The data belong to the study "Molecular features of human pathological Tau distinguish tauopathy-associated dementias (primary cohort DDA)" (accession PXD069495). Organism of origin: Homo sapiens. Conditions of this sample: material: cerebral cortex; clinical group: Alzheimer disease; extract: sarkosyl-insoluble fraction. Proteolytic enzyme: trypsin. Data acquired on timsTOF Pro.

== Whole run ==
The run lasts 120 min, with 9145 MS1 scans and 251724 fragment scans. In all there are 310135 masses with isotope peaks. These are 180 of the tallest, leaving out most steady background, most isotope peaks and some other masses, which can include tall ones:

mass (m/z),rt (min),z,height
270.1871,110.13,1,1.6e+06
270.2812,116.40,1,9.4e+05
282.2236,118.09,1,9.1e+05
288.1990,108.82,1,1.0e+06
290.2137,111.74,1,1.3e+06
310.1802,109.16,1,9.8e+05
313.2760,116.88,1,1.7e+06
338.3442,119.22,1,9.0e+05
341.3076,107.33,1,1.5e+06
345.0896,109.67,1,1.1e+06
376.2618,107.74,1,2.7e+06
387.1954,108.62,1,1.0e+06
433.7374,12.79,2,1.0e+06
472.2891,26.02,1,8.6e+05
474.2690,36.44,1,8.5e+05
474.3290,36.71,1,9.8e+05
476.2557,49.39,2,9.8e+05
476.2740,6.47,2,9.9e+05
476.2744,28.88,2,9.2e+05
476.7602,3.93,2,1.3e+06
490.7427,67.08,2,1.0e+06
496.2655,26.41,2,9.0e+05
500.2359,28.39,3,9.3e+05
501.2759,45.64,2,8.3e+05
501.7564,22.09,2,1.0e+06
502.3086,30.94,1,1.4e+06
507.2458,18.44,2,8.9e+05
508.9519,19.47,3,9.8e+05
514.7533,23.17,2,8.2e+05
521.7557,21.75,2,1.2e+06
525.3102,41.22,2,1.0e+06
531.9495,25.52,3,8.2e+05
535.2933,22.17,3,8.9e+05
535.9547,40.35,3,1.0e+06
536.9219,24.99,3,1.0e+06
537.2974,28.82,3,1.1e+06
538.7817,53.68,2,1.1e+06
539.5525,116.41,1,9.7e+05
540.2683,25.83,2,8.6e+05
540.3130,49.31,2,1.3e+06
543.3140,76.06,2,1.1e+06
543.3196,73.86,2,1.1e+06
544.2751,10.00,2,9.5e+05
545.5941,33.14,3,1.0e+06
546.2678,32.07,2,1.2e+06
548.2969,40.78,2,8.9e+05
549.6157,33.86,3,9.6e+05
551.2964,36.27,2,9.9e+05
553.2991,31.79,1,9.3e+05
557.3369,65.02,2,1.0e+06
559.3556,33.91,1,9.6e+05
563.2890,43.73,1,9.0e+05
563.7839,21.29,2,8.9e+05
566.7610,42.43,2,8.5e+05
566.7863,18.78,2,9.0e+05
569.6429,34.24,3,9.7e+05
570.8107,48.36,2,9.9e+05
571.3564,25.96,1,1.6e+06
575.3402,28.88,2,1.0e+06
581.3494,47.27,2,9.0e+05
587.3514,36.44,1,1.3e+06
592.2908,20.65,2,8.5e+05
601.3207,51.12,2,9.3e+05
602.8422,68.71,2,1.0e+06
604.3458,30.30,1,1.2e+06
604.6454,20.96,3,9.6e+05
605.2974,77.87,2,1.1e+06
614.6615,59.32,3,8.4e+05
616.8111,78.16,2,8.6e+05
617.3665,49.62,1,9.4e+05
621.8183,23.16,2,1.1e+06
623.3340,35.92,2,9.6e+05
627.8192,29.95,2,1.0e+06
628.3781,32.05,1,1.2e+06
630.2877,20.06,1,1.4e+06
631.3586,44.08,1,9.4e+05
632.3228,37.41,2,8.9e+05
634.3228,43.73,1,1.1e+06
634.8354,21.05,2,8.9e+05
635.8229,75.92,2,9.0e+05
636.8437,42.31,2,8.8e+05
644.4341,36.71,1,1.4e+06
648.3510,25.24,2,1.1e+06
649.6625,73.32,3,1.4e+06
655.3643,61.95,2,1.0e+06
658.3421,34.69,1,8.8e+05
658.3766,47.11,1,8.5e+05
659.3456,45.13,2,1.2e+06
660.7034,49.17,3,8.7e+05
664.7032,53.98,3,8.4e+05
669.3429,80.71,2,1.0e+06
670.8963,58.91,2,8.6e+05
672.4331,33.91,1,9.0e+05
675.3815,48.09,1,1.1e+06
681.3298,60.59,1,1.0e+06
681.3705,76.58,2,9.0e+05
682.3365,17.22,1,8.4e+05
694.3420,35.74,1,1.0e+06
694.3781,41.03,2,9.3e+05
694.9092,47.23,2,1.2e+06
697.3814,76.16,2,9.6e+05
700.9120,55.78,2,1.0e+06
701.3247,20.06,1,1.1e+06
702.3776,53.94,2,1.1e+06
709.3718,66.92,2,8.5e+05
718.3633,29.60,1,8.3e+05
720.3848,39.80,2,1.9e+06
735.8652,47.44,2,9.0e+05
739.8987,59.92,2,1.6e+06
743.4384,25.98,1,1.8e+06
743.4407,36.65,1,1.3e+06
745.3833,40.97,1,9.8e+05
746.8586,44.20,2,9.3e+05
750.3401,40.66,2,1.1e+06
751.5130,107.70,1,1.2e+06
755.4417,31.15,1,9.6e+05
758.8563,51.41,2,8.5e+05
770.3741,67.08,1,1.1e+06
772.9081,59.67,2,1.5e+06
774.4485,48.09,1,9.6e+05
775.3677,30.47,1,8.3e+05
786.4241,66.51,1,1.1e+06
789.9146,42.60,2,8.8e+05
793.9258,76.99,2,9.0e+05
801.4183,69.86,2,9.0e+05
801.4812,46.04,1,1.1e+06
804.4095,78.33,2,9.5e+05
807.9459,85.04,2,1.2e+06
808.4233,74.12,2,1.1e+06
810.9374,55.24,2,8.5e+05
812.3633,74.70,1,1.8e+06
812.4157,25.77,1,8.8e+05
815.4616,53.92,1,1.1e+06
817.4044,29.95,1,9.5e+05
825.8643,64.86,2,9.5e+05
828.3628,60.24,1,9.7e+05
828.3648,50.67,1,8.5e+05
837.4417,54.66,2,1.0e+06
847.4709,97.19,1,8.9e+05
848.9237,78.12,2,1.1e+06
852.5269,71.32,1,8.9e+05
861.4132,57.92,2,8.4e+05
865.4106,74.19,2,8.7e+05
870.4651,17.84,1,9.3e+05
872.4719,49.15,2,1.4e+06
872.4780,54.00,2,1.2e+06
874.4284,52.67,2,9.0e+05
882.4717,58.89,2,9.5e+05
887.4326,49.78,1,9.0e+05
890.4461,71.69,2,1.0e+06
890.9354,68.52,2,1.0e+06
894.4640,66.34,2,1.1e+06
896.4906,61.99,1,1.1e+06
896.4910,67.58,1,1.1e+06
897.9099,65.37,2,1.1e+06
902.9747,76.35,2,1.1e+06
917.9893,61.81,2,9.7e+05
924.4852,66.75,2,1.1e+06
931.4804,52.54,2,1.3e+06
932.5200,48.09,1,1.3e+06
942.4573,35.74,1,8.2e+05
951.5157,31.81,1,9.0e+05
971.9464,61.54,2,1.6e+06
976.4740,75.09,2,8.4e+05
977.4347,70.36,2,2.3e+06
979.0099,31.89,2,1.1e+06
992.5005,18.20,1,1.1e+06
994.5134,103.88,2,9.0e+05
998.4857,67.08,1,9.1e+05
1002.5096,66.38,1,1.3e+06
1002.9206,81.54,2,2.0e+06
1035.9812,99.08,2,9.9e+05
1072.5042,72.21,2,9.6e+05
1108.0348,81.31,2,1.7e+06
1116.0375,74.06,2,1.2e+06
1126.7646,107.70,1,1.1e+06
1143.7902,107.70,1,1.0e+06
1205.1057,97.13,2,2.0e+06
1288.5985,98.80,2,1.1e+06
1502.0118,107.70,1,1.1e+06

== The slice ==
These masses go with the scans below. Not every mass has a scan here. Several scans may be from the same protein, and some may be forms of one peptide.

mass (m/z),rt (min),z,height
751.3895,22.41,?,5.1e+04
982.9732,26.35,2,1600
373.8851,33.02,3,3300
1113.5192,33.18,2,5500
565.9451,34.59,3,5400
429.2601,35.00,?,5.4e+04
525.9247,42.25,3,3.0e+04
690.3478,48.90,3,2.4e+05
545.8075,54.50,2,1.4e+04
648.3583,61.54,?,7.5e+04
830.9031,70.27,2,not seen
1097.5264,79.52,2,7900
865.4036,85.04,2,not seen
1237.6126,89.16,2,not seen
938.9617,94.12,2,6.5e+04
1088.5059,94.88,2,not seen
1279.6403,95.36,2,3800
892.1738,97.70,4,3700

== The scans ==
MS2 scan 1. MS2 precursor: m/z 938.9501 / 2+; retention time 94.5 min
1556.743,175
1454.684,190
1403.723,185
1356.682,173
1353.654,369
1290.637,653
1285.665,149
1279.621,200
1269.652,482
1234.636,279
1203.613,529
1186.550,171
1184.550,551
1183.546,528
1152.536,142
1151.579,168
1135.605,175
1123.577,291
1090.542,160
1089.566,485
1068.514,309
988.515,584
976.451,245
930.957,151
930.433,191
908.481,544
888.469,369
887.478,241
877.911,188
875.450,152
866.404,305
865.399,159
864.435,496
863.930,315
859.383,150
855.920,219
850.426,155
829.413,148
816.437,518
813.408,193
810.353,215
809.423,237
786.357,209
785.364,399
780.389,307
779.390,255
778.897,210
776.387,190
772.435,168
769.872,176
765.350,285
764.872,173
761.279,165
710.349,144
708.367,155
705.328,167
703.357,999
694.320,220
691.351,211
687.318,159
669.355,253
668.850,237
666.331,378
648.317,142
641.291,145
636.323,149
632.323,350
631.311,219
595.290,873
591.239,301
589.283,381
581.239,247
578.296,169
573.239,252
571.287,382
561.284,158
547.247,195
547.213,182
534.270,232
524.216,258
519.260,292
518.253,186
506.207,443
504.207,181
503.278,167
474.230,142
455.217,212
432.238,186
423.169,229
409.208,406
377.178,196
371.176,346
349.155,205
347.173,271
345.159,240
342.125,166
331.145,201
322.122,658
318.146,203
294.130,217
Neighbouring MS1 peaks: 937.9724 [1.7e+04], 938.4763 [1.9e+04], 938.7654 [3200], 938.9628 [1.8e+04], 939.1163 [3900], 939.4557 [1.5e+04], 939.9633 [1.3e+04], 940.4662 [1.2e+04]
Putative peptide: FC[+71.0371]TTGIDGAMTIWDFK (0.90)
From: Actin-related protein 2/3 complex subunit 1A (ARPC1A, Q92747)
Assignments: 294.130 a2 | 322.122 b2 | 409.208 y3 | 423.169 b3 | 506.207 b4-H2O | 524.216 b4 | 581.239 b5 | 595.290 y4 | 666.331 a6 | 691.351 y5-NH3 | 694.320 b6 | 708.367 y5 | 769.872 y14-NH3²⁺ | 809.423 y6 | 865.399 y15²⁺ | 930.433 precursor-NH3²⁺ | 1068.514 y9 | 1183.546 y10 | 1184.550 y10+i | 1353.654 y12 | 1454.684 y13
Looks chimeric with: DPELWGSVLLESNPYR [z=2] - 455.217 b4 | 641.291 b5 | 765.350 y6 | 1234.636 y11

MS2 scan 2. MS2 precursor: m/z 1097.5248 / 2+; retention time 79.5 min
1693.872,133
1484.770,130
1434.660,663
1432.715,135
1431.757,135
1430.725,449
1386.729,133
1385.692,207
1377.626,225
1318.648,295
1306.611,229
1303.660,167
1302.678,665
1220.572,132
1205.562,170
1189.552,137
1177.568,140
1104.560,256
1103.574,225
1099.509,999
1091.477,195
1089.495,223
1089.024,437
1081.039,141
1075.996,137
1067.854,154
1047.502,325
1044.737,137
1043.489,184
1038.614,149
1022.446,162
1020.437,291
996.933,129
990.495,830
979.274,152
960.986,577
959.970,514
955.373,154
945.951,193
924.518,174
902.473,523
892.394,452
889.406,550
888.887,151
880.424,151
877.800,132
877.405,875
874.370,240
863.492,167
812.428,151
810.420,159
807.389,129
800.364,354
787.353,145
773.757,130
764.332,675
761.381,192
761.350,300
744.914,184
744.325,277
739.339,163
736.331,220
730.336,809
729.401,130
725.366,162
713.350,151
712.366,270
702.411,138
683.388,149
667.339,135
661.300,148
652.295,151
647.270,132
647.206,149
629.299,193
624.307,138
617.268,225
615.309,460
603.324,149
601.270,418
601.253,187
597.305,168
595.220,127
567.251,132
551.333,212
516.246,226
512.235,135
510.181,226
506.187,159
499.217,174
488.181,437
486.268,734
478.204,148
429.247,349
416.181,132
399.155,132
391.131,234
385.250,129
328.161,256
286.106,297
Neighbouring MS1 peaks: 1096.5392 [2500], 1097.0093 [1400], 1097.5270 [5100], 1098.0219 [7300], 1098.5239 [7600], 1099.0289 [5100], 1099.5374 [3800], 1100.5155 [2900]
Putative peptide: TC[+71.0371]DPLYQQALLFDEGPQGK (0.99)
From: Regulating synaptic membrane exocytosis protein 3 (RIMS3, Q9UJD0)
Assignments: 328.161 QQA internal | 391.131 b3 | 399.155 DEGP internal | 429.247 y4 | 486.268 y5 | 488.181 b4 | 597.305 y6-H2O | 601.270 b5 | 615.309 y6 | 730.336 y7 | 736.331 a6 | 764.332 b6 | 874.370 b7-H2O | 877.405 y8 | 892.394 b7 | 902.473 y16²⁺ | 959.970 y17²⁺ | 990.495 y9 | 1020.437 b8 | 1089.024 precursor-NH3²⁺ | 1091.477 b9 | 1103.574 y10 | 1302.678 y12 | 1430.725 y13

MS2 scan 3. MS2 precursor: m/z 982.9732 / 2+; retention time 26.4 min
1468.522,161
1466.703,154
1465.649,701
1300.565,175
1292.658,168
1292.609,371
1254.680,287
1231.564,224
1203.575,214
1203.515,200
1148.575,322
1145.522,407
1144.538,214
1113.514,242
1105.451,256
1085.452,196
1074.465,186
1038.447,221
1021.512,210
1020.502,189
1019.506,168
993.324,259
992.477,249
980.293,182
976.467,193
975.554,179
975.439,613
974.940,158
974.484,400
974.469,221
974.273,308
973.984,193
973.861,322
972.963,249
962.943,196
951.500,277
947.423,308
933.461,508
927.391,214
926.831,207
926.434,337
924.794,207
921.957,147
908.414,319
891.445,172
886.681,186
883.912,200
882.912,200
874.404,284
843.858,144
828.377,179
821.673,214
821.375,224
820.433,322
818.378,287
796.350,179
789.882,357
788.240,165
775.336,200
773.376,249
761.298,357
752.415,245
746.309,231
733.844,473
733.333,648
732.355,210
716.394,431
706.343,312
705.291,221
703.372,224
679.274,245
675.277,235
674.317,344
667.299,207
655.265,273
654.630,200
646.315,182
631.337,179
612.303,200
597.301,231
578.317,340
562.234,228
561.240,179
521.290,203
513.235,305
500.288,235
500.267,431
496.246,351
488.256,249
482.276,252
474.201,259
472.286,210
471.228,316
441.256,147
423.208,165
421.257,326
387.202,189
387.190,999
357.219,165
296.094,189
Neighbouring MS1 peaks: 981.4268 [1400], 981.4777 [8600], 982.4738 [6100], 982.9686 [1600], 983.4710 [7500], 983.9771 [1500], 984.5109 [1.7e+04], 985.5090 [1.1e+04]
Putative peptide: ISGEIC[+71.0371]GSQQAGGGAGTTTAK (0.99)
From: Regulating synaptic membrane exocytosis protein 3 (RIMS3, Q9UJD0)
Assignments: 387.190 b4 | 474.201 GEIC[+71.0371] internal | 500.267 b5 | 521.290 y5 | 578.317 y6 | 631.337 y7-H2O | 646.315 y15²⁺ | 674.317 b6 | 733.333 y16²⁺ | 789.882 y17²⁺ | 818.378 b8 | 874.404 y19-NH3²⁺ | 882.912 y19²⁺ | 891.445 y11 | 926.434 y20²⁺ | 973.984 precursor-H2O²⁺ | 974.469 precursor-NH3²⁺ | 974.484 precursor-H2O²⁺+i | 1019.506 y12 | 1020.502 y12+i | 1021.512 y12+2i | 1145.522 b11 | 1465.649 y16

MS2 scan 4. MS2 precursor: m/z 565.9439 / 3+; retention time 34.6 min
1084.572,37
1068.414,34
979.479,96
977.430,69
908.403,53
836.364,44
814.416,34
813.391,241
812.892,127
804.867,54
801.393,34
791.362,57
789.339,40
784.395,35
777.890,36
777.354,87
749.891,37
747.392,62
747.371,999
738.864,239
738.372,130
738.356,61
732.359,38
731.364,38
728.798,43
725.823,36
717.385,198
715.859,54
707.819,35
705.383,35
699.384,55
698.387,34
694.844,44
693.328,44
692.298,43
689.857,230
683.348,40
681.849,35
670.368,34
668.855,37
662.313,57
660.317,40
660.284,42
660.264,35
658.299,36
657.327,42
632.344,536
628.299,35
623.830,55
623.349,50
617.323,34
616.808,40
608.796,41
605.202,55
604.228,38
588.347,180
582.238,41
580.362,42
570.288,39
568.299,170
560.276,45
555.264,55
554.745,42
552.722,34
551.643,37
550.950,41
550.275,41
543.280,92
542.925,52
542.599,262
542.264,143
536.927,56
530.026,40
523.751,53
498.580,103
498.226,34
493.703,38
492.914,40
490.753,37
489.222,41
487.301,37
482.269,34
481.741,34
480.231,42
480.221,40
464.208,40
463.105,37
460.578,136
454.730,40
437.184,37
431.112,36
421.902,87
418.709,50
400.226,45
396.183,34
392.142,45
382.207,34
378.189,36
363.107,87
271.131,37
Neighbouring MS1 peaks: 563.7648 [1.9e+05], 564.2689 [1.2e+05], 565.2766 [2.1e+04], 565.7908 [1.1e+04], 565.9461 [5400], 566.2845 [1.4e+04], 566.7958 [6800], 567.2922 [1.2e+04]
Putative peptide: AMDDKRFDEATQLR (0.99)
From: ATP-dependent 6-phosphofructokinase, liver type (PFKL, P17858)
Assignments: 498.580 y12³⁺ | 542.264 y13³⁺ | 542.599 y13³⁺+i | 554.745 b9²⁺ | 568.299 y9²⁺ | 588.347 y5 | 623.830 y10-NH3²⁺ | 632.344 y10²⁺ | 689.857 y11²⁺ | 699.384 y6-H2O | 717.385 y6 | 738.372 y12-H2O²⁺ | 738.864 y12-NH3²⁺ | 747.371 y12²⁺ | 812.892 y13²⁺ | 813.391 y13²⁺+i | 979.479 y8

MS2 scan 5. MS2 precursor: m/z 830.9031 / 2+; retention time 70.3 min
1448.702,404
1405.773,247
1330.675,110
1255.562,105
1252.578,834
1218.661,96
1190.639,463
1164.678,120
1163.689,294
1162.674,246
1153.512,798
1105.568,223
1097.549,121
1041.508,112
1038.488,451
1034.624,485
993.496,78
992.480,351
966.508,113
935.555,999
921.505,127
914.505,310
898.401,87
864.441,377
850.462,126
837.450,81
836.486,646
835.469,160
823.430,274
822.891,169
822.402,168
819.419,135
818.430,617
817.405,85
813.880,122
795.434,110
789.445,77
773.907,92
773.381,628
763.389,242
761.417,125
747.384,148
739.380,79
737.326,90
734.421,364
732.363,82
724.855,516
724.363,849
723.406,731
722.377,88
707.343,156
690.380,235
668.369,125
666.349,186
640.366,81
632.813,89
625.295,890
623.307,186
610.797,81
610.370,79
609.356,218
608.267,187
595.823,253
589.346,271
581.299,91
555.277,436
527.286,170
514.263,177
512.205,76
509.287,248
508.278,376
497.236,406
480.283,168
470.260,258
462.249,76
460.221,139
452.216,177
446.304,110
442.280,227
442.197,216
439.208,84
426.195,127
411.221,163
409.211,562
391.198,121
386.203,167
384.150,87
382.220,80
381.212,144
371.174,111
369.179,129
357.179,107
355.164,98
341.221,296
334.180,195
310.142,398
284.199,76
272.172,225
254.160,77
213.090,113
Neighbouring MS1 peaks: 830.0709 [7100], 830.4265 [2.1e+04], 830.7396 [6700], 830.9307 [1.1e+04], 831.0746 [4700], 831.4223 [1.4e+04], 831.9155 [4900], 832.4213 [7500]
Putative peptide: DPPVVDC[+71.0371]TC[+71.0371]FGLPR (0.99)
From: Vesicular glutamate transporter 1 (SLC17A7, Q9P2U7)
Assignments: 213.090 b2 | 254.160 y2-H2O | 272.172 y2 | 310.142 b3 | 381.212 a4 | 391.198 b4-H2O | 409.211 b4 | 411.221 PVVD internal | 442.280 y4 | 480.283 a5 | 508.278 b5 | 589.346 y5 | 623.307 b6 | 724.855 y12²⁺ | 763.389 y6 | 773.381 y13²⁺ | 864.441 y7 | 898.401 b8 | 1038.488 y8 | 1153.512 y9 | 1252.578 y10 | 1448.702 y12
Looks chimeric with: SPQELLC[+71.0371]GASLISDR [z=2] - 442.197 b4 | 555.277 b5 | 690.380 y6 | 761.417 y7 | 992.480 y9 | 1105.568 y10 | 1218.661 y11

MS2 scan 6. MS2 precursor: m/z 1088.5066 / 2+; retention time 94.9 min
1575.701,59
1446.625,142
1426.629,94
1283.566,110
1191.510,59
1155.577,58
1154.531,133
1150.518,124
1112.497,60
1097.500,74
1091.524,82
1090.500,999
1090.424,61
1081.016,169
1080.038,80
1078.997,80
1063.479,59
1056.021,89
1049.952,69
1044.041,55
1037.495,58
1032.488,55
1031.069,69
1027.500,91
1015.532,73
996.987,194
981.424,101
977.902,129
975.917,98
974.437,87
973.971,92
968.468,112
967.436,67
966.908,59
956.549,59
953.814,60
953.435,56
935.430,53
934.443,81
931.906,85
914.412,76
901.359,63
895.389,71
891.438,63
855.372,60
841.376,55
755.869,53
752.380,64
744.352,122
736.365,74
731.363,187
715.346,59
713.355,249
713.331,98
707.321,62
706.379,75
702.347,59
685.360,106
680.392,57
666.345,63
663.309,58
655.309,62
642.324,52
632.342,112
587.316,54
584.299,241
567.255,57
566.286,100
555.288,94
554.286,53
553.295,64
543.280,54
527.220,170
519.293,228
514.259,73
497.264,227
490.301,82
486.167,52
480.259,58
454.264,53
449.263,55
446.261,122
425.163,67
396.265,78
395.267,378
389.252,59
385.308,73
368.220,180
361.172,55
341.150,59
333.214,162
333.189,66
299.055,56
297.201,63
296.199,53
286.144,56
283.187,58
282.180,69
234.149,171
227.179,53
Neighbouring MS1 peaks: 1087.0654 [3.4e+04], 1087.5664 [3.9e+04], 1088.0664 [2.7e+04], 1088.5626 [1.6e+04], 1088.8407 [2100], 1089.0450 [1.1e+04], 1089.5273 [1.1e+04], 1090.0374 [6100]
Putative peptide: LISVC[+71.0371]YFESENDWWVSK (0.99)
From: Actin-related protein 2/3 complex subunit 1A (ARPC1A, Q92747)
Assignments: 227.179 b2 | 234.149 y2 | 296.199 b3-H2O | 333.214 y3 | 395.267 b4-H2O | 519.293 y4 | 567.255 y9-NH3²⁺ | 587.316 b5 | 931.906 y14²⁺ | 934.443 y7 | 966.908 y15-NH3²⁺ | 1063.479 y8 | 1150.518 y9 | 1426.629 y11

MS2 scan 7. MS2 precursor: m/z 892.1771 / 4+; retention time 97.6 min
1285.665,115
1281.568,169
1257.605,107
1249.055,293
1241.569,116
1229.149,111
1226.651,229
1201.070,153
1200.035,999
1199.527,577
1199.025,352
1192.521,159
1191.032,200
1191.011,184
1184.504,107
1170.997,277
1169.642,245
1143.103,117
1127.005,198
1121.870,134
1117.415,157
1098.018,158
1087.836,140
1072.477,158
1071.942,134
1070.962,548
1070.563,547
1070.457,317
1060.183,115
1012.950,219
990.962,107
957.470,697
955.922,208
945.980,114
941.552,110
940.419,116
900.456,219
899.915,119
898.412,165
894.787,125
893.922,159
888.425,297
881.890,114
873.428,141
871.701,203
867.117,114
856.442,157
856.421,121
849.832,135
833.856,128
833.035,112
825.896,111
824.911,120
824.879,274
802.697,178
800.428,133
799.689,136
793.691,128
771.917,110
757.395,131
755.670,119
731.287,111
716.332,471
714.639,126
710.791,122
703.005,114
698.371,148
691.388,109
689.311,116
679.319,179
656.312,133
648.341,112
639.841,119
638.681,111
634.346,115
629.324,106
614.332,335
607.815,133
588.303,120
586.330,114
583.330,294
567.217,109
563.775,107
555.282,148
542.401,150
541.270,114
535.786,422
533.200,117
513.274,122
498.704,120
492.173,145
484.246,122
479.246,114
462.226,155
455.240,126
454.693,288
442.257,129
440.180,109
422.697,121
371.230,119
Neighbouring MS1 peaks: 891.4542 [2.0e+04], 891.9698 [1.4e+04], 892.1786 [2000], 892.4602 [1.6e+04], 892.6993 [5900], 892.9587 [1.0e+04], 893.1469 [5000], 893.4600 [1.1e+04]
Putative peptide: TYSHLNIAGLVGSIDNDFC[+71.0371]GTDMTIGTDSALHR (0.90)
From: ATP-dependent 6-phosphofructokinase, liver type (PFKL, P17858)
Assignments: 479.246 b9²⁺ | 492.173 DNDF internal | 535.786 b10²⁺ | 583.330 y5 | 648.341 b13-H2O²⁺ | 698.371 y6 | 716.332 b6 | 799.689 y22³⁺ | 824.879 y15²⁺ | 856.421 y8 | 898.412 y16²⁺ | 900.456 b8 | 955.922 y17²⁺ | 957.470 b9 | 1012.950 y18²⁺ | 1070.457 y19²⁺ | 1070.563 b10 | 1070.962 y19²⁺+i | 1127.005 y20²⁺ | 1169.642 b11 | 1199.025 y22²⁺ | 1199.527 y22²⁺+i | 1200.035 y22²⁺+2i | 1226.651 b12

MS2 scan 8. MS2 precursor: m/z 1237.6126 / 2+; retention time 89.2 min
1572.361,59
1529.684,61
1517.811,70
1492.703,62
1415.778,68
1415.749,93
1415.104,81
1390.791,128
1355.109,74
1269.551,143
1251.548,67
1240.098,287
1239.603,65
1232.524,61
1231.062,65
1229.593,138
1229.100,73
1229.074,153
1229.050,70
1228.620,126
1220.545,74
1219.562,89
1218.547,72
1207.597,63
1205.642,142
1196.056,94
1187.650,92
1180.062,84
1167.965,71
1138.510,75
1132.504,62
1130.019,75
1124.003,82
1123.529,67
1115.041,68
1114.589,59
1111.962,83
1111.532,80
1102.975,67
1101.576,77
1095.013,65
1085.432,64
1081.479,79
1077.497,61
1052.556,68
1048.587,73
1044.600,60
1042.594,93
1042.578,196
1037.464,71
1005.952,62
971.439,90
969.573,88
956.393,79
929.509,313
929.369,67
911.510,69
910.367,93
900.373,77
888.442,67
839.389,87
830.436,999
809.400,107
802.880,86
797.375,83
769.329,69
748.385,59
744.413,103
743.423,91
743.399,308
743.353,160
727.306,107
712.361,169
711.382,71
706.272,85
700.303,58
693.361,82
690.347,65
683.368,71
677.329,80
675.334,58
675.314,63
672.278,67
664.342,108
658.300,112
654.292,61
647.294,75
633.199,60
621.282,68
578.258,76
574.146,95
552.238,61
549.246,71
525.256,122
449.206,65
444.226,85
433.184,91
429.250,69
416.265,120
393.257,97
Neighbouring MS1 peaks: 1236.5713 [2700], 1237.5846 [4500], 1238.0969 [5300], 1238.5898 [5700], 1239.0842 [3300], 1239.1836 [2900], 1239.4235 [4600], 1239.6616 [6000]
Putative peptide: no peptide assigned

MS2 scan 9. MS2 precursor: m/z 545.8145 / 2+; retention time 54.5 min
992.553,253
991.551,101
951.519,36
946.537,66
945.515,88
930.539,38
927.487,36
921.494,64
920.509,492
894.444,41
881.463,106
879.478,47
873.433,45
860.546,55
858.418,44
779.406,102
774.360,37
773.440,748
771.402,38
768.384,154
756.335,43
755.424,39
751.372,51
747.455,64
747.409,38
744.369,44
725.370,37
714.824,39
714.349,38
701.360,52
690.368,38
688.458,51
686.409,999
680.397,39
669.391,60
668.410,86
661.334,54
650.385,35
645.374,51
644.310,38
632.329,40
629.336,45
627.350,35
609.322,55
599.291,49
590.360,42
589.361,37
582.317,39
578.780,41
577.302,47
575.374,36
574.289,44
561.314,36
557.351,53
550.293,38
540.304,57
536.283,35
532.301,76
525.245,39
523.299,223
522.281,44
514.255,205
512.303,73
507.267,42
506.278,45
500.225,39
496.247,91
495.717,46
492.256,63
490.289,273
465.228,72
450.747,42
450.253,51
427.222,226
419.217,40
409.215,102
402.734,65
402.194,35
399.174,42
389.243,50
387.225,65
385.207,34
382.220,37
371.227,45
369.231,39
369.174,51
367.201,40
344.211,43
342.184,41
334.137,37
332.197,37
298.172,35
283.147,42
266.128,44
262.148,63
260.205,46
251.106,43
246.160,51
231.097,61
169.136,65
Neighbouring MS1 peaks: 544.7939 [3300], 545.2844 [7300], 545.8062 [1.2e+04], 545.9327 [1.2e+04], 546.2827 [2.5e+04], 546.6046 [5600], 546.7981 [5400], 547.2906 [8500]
Putative peptide: VAFSPVTELK (0.99)
From: ATP-dependent 6-phosphofructokinase, liver type (PFKL, P17858)
Assignments: 371.227 y3-H2O | 385.207 SPVT internal | 387.225 y7²⁺ | 389.243 y3 | 427.222 PVTE internal | 490.289 y4 | 540.304 PVTEL internal | 589.361 y5 | 668.410 y6-H2O | 669.391 y6-NH3 | 686.409 y6 | 755.424 y7-H2O | 773.440 y7 | 920.509 y8 | 991.551 y9

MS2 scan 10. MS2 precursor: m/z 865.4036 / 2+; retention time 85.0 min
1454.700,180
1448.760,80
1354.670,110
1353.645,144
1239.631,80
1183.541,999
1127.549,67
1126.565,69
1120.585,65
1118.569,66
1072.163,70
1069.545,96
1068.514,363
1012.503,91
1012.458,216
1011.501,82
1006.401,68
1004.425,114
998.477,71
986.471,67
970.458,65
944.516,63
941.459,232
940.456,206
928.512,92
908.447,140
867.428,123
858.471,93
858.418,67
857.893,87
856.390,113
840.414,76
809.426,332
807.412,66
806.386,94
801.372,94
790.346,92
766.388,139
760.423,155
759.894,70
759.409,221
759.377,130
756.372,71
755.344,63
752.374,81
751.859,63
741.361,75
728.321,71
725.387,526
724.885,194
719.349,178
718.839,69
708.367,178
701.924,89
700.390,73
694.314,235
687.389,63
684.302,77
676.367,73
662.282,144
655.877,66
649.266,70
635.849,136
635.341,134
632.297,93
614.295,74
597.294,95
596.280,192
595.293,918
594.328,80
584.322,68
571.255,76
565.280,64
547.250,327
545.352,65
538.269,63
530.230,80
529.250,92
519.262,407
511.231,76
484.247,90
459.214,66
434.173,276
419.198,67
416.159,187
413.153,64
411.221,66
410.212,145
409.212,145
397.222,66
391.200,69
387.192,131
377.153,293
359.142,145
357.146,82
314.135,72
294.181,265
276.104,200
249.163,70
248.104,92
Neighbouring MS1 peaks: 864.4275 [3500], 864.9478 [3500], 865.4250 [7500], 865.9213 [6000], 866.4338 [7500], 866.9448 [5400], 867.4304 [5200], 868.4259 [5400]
Against scan 1, this peptide measures about 147.09 Da lighter. The peaks in common include that scan's y3, y4, y5, y6, y9, y10, y12 and y13.
Putative peptide: C[+71.0371]TTGIDGAMTIWDFK (0.99)
From: Actin-related protein 2/3 complex subunit 1A (ARPC1A, Q92747)
Assignments: 248.104 a2 | 276.104 b2 | 294.181 y2 | 359.142 b3-H2O | 377.153 b3 | 391.200 y3-H2O | 409.212 y3 | 416.159 b4-H2O | 434.173 b4 | 519.262 a5 | 529.250 b5-H2O | 547.250 b5 | 595.293 y4 | 662.282 b6 | 708.367 y5 | 718.839 y13-H2O²⁺ | 719.349 y13-NH3²⁺ | 790.346 b8 | 809.426 y6 | 856.390 precursor-H2O²⁺ | 940.456 y7 | 941.459 y7+i | 1004.425 b10-H2O | 1011.501 y8 | 1012.503 y8+i | 1068.514 y9 | 1183.541 y10 | 1353.645 y12 | 1454.700 y13

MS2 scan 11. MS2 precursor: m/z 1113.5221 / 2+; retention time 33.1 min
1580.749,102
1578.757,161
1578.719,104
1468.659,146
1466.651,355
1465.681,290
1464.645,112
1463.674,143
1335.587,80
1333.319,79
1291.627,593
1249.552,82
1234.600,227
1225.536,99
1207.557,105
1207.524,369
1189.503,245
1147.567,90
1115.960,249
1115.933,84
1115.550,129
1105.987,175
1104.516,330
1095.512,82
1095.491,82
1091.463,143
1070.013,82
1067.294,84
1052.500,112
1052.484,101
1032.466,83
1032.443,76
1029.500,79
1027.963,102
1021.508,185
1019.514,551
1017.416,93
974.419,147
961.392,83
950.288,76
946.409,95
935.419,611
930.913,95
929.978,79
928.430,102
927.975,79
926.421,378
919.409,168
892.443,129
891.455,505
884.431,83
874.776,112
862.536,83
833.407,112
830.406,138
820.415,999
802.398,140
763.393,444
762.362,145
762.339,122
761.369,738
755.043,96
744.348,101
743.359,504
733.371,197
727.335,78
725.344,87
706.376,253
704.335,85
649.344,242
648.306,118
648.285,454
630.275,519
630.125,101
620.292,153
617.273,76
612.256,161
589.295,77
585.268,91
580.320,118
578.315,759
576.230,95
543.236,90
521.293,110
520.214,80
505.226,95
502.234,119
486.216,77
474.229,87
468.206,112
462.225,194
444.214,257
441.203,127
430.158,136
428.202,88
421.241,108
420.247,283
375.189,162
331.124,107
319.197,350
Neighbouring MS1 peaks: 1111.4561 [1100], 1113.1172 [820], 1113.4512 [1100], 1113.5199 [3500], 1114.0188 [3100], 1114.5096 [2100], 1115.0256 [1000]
Relative to scan 3, the neutral mass is about 261.10 Da heavier. Shared peaks include scan 3's y5, y6, y11, y12 and y20²⁺. Shifted by that mass: scan 3's b4 to 648.285 (b7 here), b5 to 761.369 (b8 here), b6 to 935.419 (b9 here).
Putative peptide: SSSISGEIC[+71.0371]GSQQAGGGAGTTTAK (0.99)
From: Regulating synaptic membrane exocytosis protein 3 (RIMS3, Q9UJD0)
Assignments: 319.197 y3 | 375.189 b4 | 420.247 y4 | 444.214 b5-H2O | 462.225 b5 | 521.293 y5 | 578.315 y6 | 620.292 a7 | 630.275 b7-H2O | 648.285 b7 | 649.344 y7 | 706.376 y8 | 733.371 a8 | 743.359 b8-H2O | 761.369 b8 | 763.393 y9 | 802.398 y10-H2O | 820.415 y10 | 891.455 y11 | 926.421 y20²⁺ | 935.419 b9 | 974.419 b10-H2O | 1019.514 y12 | 1070.013 y23²⁺ | 1104.516 precursor-H2O²⁺ | 1147.567 y13 | 1189.503 b12-H2O | 1207.524 b12 | 1234.600 y14 | 1291.627 y15 | 1335.587 b13 | 1465.681 y16 | 1578.757 y17

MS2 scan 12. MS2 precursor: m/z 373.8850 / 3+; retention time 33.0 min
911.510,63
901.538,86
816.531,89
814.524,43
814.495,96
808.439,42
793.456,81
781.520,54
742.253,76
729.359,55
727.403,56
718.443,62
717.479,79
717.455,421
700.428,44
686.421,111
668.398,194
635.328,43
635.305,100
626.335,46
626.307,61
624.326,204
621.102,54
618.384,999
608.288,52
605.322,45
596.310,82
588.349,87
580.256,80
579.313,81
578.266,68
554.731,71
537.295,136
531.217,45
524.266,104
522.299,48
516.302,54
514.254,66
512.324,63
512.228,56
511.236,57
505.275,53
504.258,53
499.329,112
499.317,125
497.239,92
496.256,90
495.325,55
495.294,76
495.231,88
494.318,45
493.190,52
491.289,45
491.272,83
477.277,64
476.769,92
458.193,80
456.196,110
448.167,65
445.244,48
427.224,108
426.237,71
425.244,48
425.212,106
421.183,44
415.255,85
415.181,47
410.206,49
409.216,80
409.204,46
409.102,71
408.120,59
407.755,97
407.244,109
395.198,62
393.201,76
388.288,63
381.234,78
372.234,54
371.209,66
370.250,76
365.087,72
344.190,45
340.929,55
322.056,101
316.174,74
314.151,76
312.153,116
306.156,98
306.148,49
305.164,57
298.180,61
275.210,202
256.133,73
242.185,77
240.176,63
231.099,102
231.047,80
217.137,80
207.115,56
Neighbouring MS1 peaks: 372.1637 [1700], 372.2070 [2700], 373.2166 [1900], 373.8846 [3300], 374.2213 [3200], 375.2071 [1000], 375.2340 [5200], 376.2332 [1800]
Putative peptide: AFSPVTELKK (0.98)
From: ATP-dependent 6-phosphofructokinase, liver type (PFKL, P17858)
Assignments: 275.210 y2 | 306.148 b3 | 388.288 y3 | 407.755 y7²⁺ | 499.329 y4-H2O | 516.302 y9-NH3²⁺ | 618.384 y5 | 668.398 PVTELK internal | 700.428 y6-NH3 | 717.455 y6 | 814.495 y7 | 901.538 y8

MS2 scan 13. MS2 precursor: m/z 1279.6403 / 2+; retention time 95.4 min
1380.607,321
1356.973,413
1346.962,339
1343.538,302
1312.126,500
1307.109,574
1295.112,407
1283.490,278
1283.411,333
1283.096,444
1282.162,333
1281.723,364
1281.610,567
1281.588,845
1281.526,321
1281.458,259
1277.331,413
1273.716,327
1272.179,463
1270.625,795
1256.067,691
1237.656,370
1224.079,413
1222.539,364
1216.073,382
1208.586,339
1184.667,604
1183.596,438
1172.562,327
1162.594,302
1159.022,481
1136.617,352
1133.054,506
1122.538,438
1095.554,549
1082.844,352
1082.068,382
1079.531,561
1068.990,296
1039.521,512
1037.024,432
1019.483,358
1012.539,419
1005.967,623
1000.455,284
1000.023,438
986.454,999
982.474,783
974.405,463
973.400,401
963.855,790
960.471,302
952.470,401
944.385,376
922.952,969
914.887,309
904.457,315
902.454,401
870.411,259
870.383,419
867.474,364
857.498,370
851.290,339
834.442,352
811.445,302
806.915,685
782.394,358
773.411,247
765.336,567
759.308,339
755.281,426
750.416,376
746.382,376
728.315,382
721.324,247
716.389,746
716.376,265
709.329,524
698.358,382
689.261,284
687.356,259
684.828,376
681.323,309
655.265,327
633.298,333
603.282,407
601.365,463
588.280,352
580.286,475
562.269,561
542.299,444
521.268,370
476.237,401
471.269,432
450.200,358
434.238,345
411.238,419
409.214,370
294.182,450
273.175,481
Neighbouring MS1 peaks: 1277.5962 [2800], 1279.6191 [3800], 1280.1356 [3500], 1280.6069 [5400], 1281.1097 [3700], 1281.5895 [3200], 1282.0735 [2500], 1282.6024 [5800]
Putative peptide: STVLSLDWHPNNVLLAAGSC[+71.0371]DFK (0.90)
From: Actin-related protein 2/3 complex subunit 1A (ARPC1A, Q92747) (or a close relative)
Assignments: 294.182 y2 | 409.214 y3 | 601.365 b6 | 716.389 b7 | 902.454 b8 | 982.474 y9 | 1039.521 b9 | 1079.531 y19²⁺ | 1095.554 y10 | 1133.054 b21²⁺ | 1270.625 precursor-H2O²⁺

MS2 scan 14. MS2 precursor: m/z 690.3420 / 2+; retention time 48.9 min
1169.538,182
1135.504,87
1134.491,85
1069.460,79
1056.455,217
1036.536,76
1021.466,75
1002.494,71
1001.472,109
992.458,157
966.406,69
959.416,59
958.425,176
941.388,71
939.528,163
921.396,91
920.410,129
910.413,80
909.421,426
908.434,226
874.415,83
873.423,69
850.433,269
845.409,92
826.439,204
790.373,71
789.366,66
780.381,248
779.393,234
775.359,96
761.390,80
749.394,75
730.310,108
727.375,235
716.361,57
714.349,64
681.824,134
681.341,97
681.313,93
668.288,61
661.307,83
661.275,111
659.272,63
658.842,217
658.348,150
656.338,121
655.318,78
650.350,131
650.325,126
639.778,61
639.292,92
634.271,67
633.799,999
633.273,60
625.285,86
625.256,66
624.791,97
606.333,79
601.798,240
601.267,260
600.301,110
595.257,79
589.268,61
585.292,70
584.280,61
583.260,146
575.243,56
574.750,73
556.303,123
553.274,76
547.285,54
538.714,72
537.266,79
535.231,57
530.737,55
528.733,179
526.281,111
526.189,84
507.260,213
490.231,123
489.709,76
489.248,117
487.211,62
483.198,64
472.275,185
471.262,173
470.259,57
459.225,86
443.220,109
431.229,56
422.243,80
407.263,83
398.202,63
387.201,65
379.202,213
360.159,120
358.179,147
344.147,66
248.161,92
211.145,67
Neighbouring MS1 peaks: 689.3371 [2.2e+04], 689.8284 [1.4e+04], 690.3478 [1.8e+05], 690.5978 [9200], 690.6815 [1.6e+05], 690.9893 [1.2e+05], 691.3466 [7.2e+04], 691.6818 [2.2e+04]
Putative peptide: LPLM[+15.9949]EC[+71.0371]VQMTK (0.99)
From: ATP-dependent 6-phosphofructokinase, liver type (PFKL, P17858)
Assignments: 211.145 b2 | 248.161 y2 | 358.179 PLM[+15.9949] internal | 379.202 y3 | 407.263 b4-CH4SO | 471.262 b4 | 489.248 y4-H2O | 490.231 y4-NH3 | 507.260 y4 | 528.733 y8²⁺ | 600.301 b5 | 601.798 y10-CH4SO²⁺ | 606.333 y5 | 624.791 y10-H2O²⁺ | 625.285 y10-NH3²⁺ | 633.799 y10²⁺ | 681.341 precursor-H2O²⁺ | 681.824 precursor-NH3²⁺ | 780.381 y6 | 873.423 b7 | 909.421 y7 | 992.458 y8-CH4SO | 1001.472 b8 | 1056.455 y8 | 1169.538 y9

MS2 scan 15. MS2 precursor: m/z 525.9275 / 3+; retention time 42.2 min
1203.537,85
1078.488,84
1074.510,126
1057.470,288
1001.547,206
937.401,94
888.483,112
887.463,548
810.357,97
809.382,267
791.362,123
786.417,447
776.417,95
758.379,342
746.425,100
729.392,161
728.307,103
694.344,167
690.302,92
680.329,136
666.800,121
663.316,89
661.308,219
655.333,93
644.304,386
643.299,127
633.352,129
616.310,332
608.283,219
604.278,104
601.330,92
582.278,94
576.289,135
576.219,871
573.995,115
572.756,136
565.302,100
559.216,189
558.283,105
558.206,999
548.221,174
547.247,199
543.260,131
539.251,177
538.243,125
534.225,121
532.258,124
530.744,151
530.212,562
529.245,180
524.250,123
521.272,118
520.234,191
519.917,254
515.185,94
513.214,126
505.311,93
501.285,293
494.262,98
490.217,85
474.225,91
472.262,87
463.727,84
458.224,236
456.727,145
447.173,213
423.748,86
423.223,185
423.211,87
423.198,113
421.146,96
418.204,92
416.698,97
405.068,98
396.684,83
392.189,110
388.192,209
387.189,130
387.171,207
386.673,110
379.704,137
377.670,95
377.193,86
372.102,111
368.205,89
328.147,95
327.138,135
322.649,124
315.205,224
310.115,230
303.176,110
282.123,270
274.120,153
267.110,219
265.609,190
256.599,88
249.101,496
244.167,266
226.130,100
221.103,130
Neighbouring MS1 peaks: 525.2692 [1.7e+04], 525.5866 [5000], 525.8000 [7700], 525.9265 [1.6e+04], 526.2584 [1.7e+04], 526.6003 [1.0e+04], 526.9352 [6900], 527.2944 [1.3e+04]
Putative peptide: EHN[+0.9840]GHITGIDWAPK (0.95)
From: Actin-related protein 2/3 complex subunit 1A (ARPC1A, Q92747)
Assignments: 244.167 y2 | 249.101 b2-H2O | 267.110 b2 | 310.115 HN[+0.9840]G internal | 315.205 y3 | 386.673 b7-H2O²⁺ | 387.171 b7-NH3²⁺ | 387.189 TGID internal | 421.146 b4-H2O | 423.198 N[+0.9840]GHI internal | 447.173 HN[+0.9840]GH internal | 501.285 y4 | 519.917 precursor-H2O³⁺ | 529.245 b10-H2O²⁺ | 538.243 b10²⁺ | 548.221 a5 | 558.206 b5-H2O | 576.219 b5 | 616.310 y5 | 655.333 y12²⁺ | 666.800 b12²⁺ | 729.392 y6 | 786.417 y7 | 887.463 y8 | 1057.470 b10-H2O

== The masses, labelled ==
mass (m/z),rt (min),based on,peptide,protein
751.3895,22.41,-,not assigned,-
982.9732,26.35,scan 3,ISGEIC[+71.0371]GSQQAGGGAGTTTAK,RIMS3
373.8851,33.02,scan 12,AFSPVTELKK,PFKL
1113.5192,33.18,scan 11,SSSISGEIC[+71.0371]GSQQAGGGAGTTTAK,RIMS3
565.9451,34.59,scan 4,AMDDKRFDEATQLR,PFKL
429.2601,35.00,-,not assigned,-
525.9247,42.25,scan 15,EHN[+0.9840]GHITGIDWAPK,ARPC1A
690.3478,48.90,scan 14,LPLM[+15.9949]EC[+71.0371]VQMTK,PFKL
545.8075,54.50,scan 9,VAFSPVTELK,PFKL
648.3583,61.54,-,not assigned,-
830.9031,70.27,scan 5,DPPVVDC[+71.0371]TC[+71.0371]FGLPR,SLC17A7
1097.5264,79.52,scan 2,TC[+71.0371]DPLYQQALLFDEGPQGK,RIMS3
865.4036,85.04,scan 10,C[+71.0371]TTGIDGAMTIWDFK,ARPC1A
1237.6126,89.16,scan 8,not assigned,-
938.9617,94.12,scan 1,FC[+71.0371]TTGIDGAMTIWDFK,ARPC1A
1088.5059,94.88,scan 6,LISVC[+71.0371]YFESENDWWVSK,ARPC1A
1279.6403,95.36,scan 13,STVLSLDWHPNNVLLAAGSC[+71.0371]DFK,ARPC1A (or a close relative)
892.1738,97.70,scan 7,TYSHLNIAGLVGSIDNDFC[+71.0371]GTDMTIGTDSALHR,PFKL

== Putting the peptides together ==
- Scans 1, 6, 10, 13 and 15: 5 peptides of Actin-related protein 2/3 complex subunit 1A (ARPC1A, Q92747). These scans cover residues 50-63, 119-135, 143-165 and 343-358 of its 370 residues. 1 of the peptides could also come from a close relative.
- Scans 2, 3 and 11: 3 peptides of Regulating synaptic membrane exocytosis protein 3 (RIMS3, Q9UJD0). These scans cover residues 20-43 and 217-235 of its 308 residues.
- Scans 4, 7, 9, 12 and 14: 5 peptides of ATP-dependent 6-phosphofructokinase, liver type (PFKL, P17858). These scans cover residues 152-184, 346-356, 361-374 and 717-727 of its 780 residues.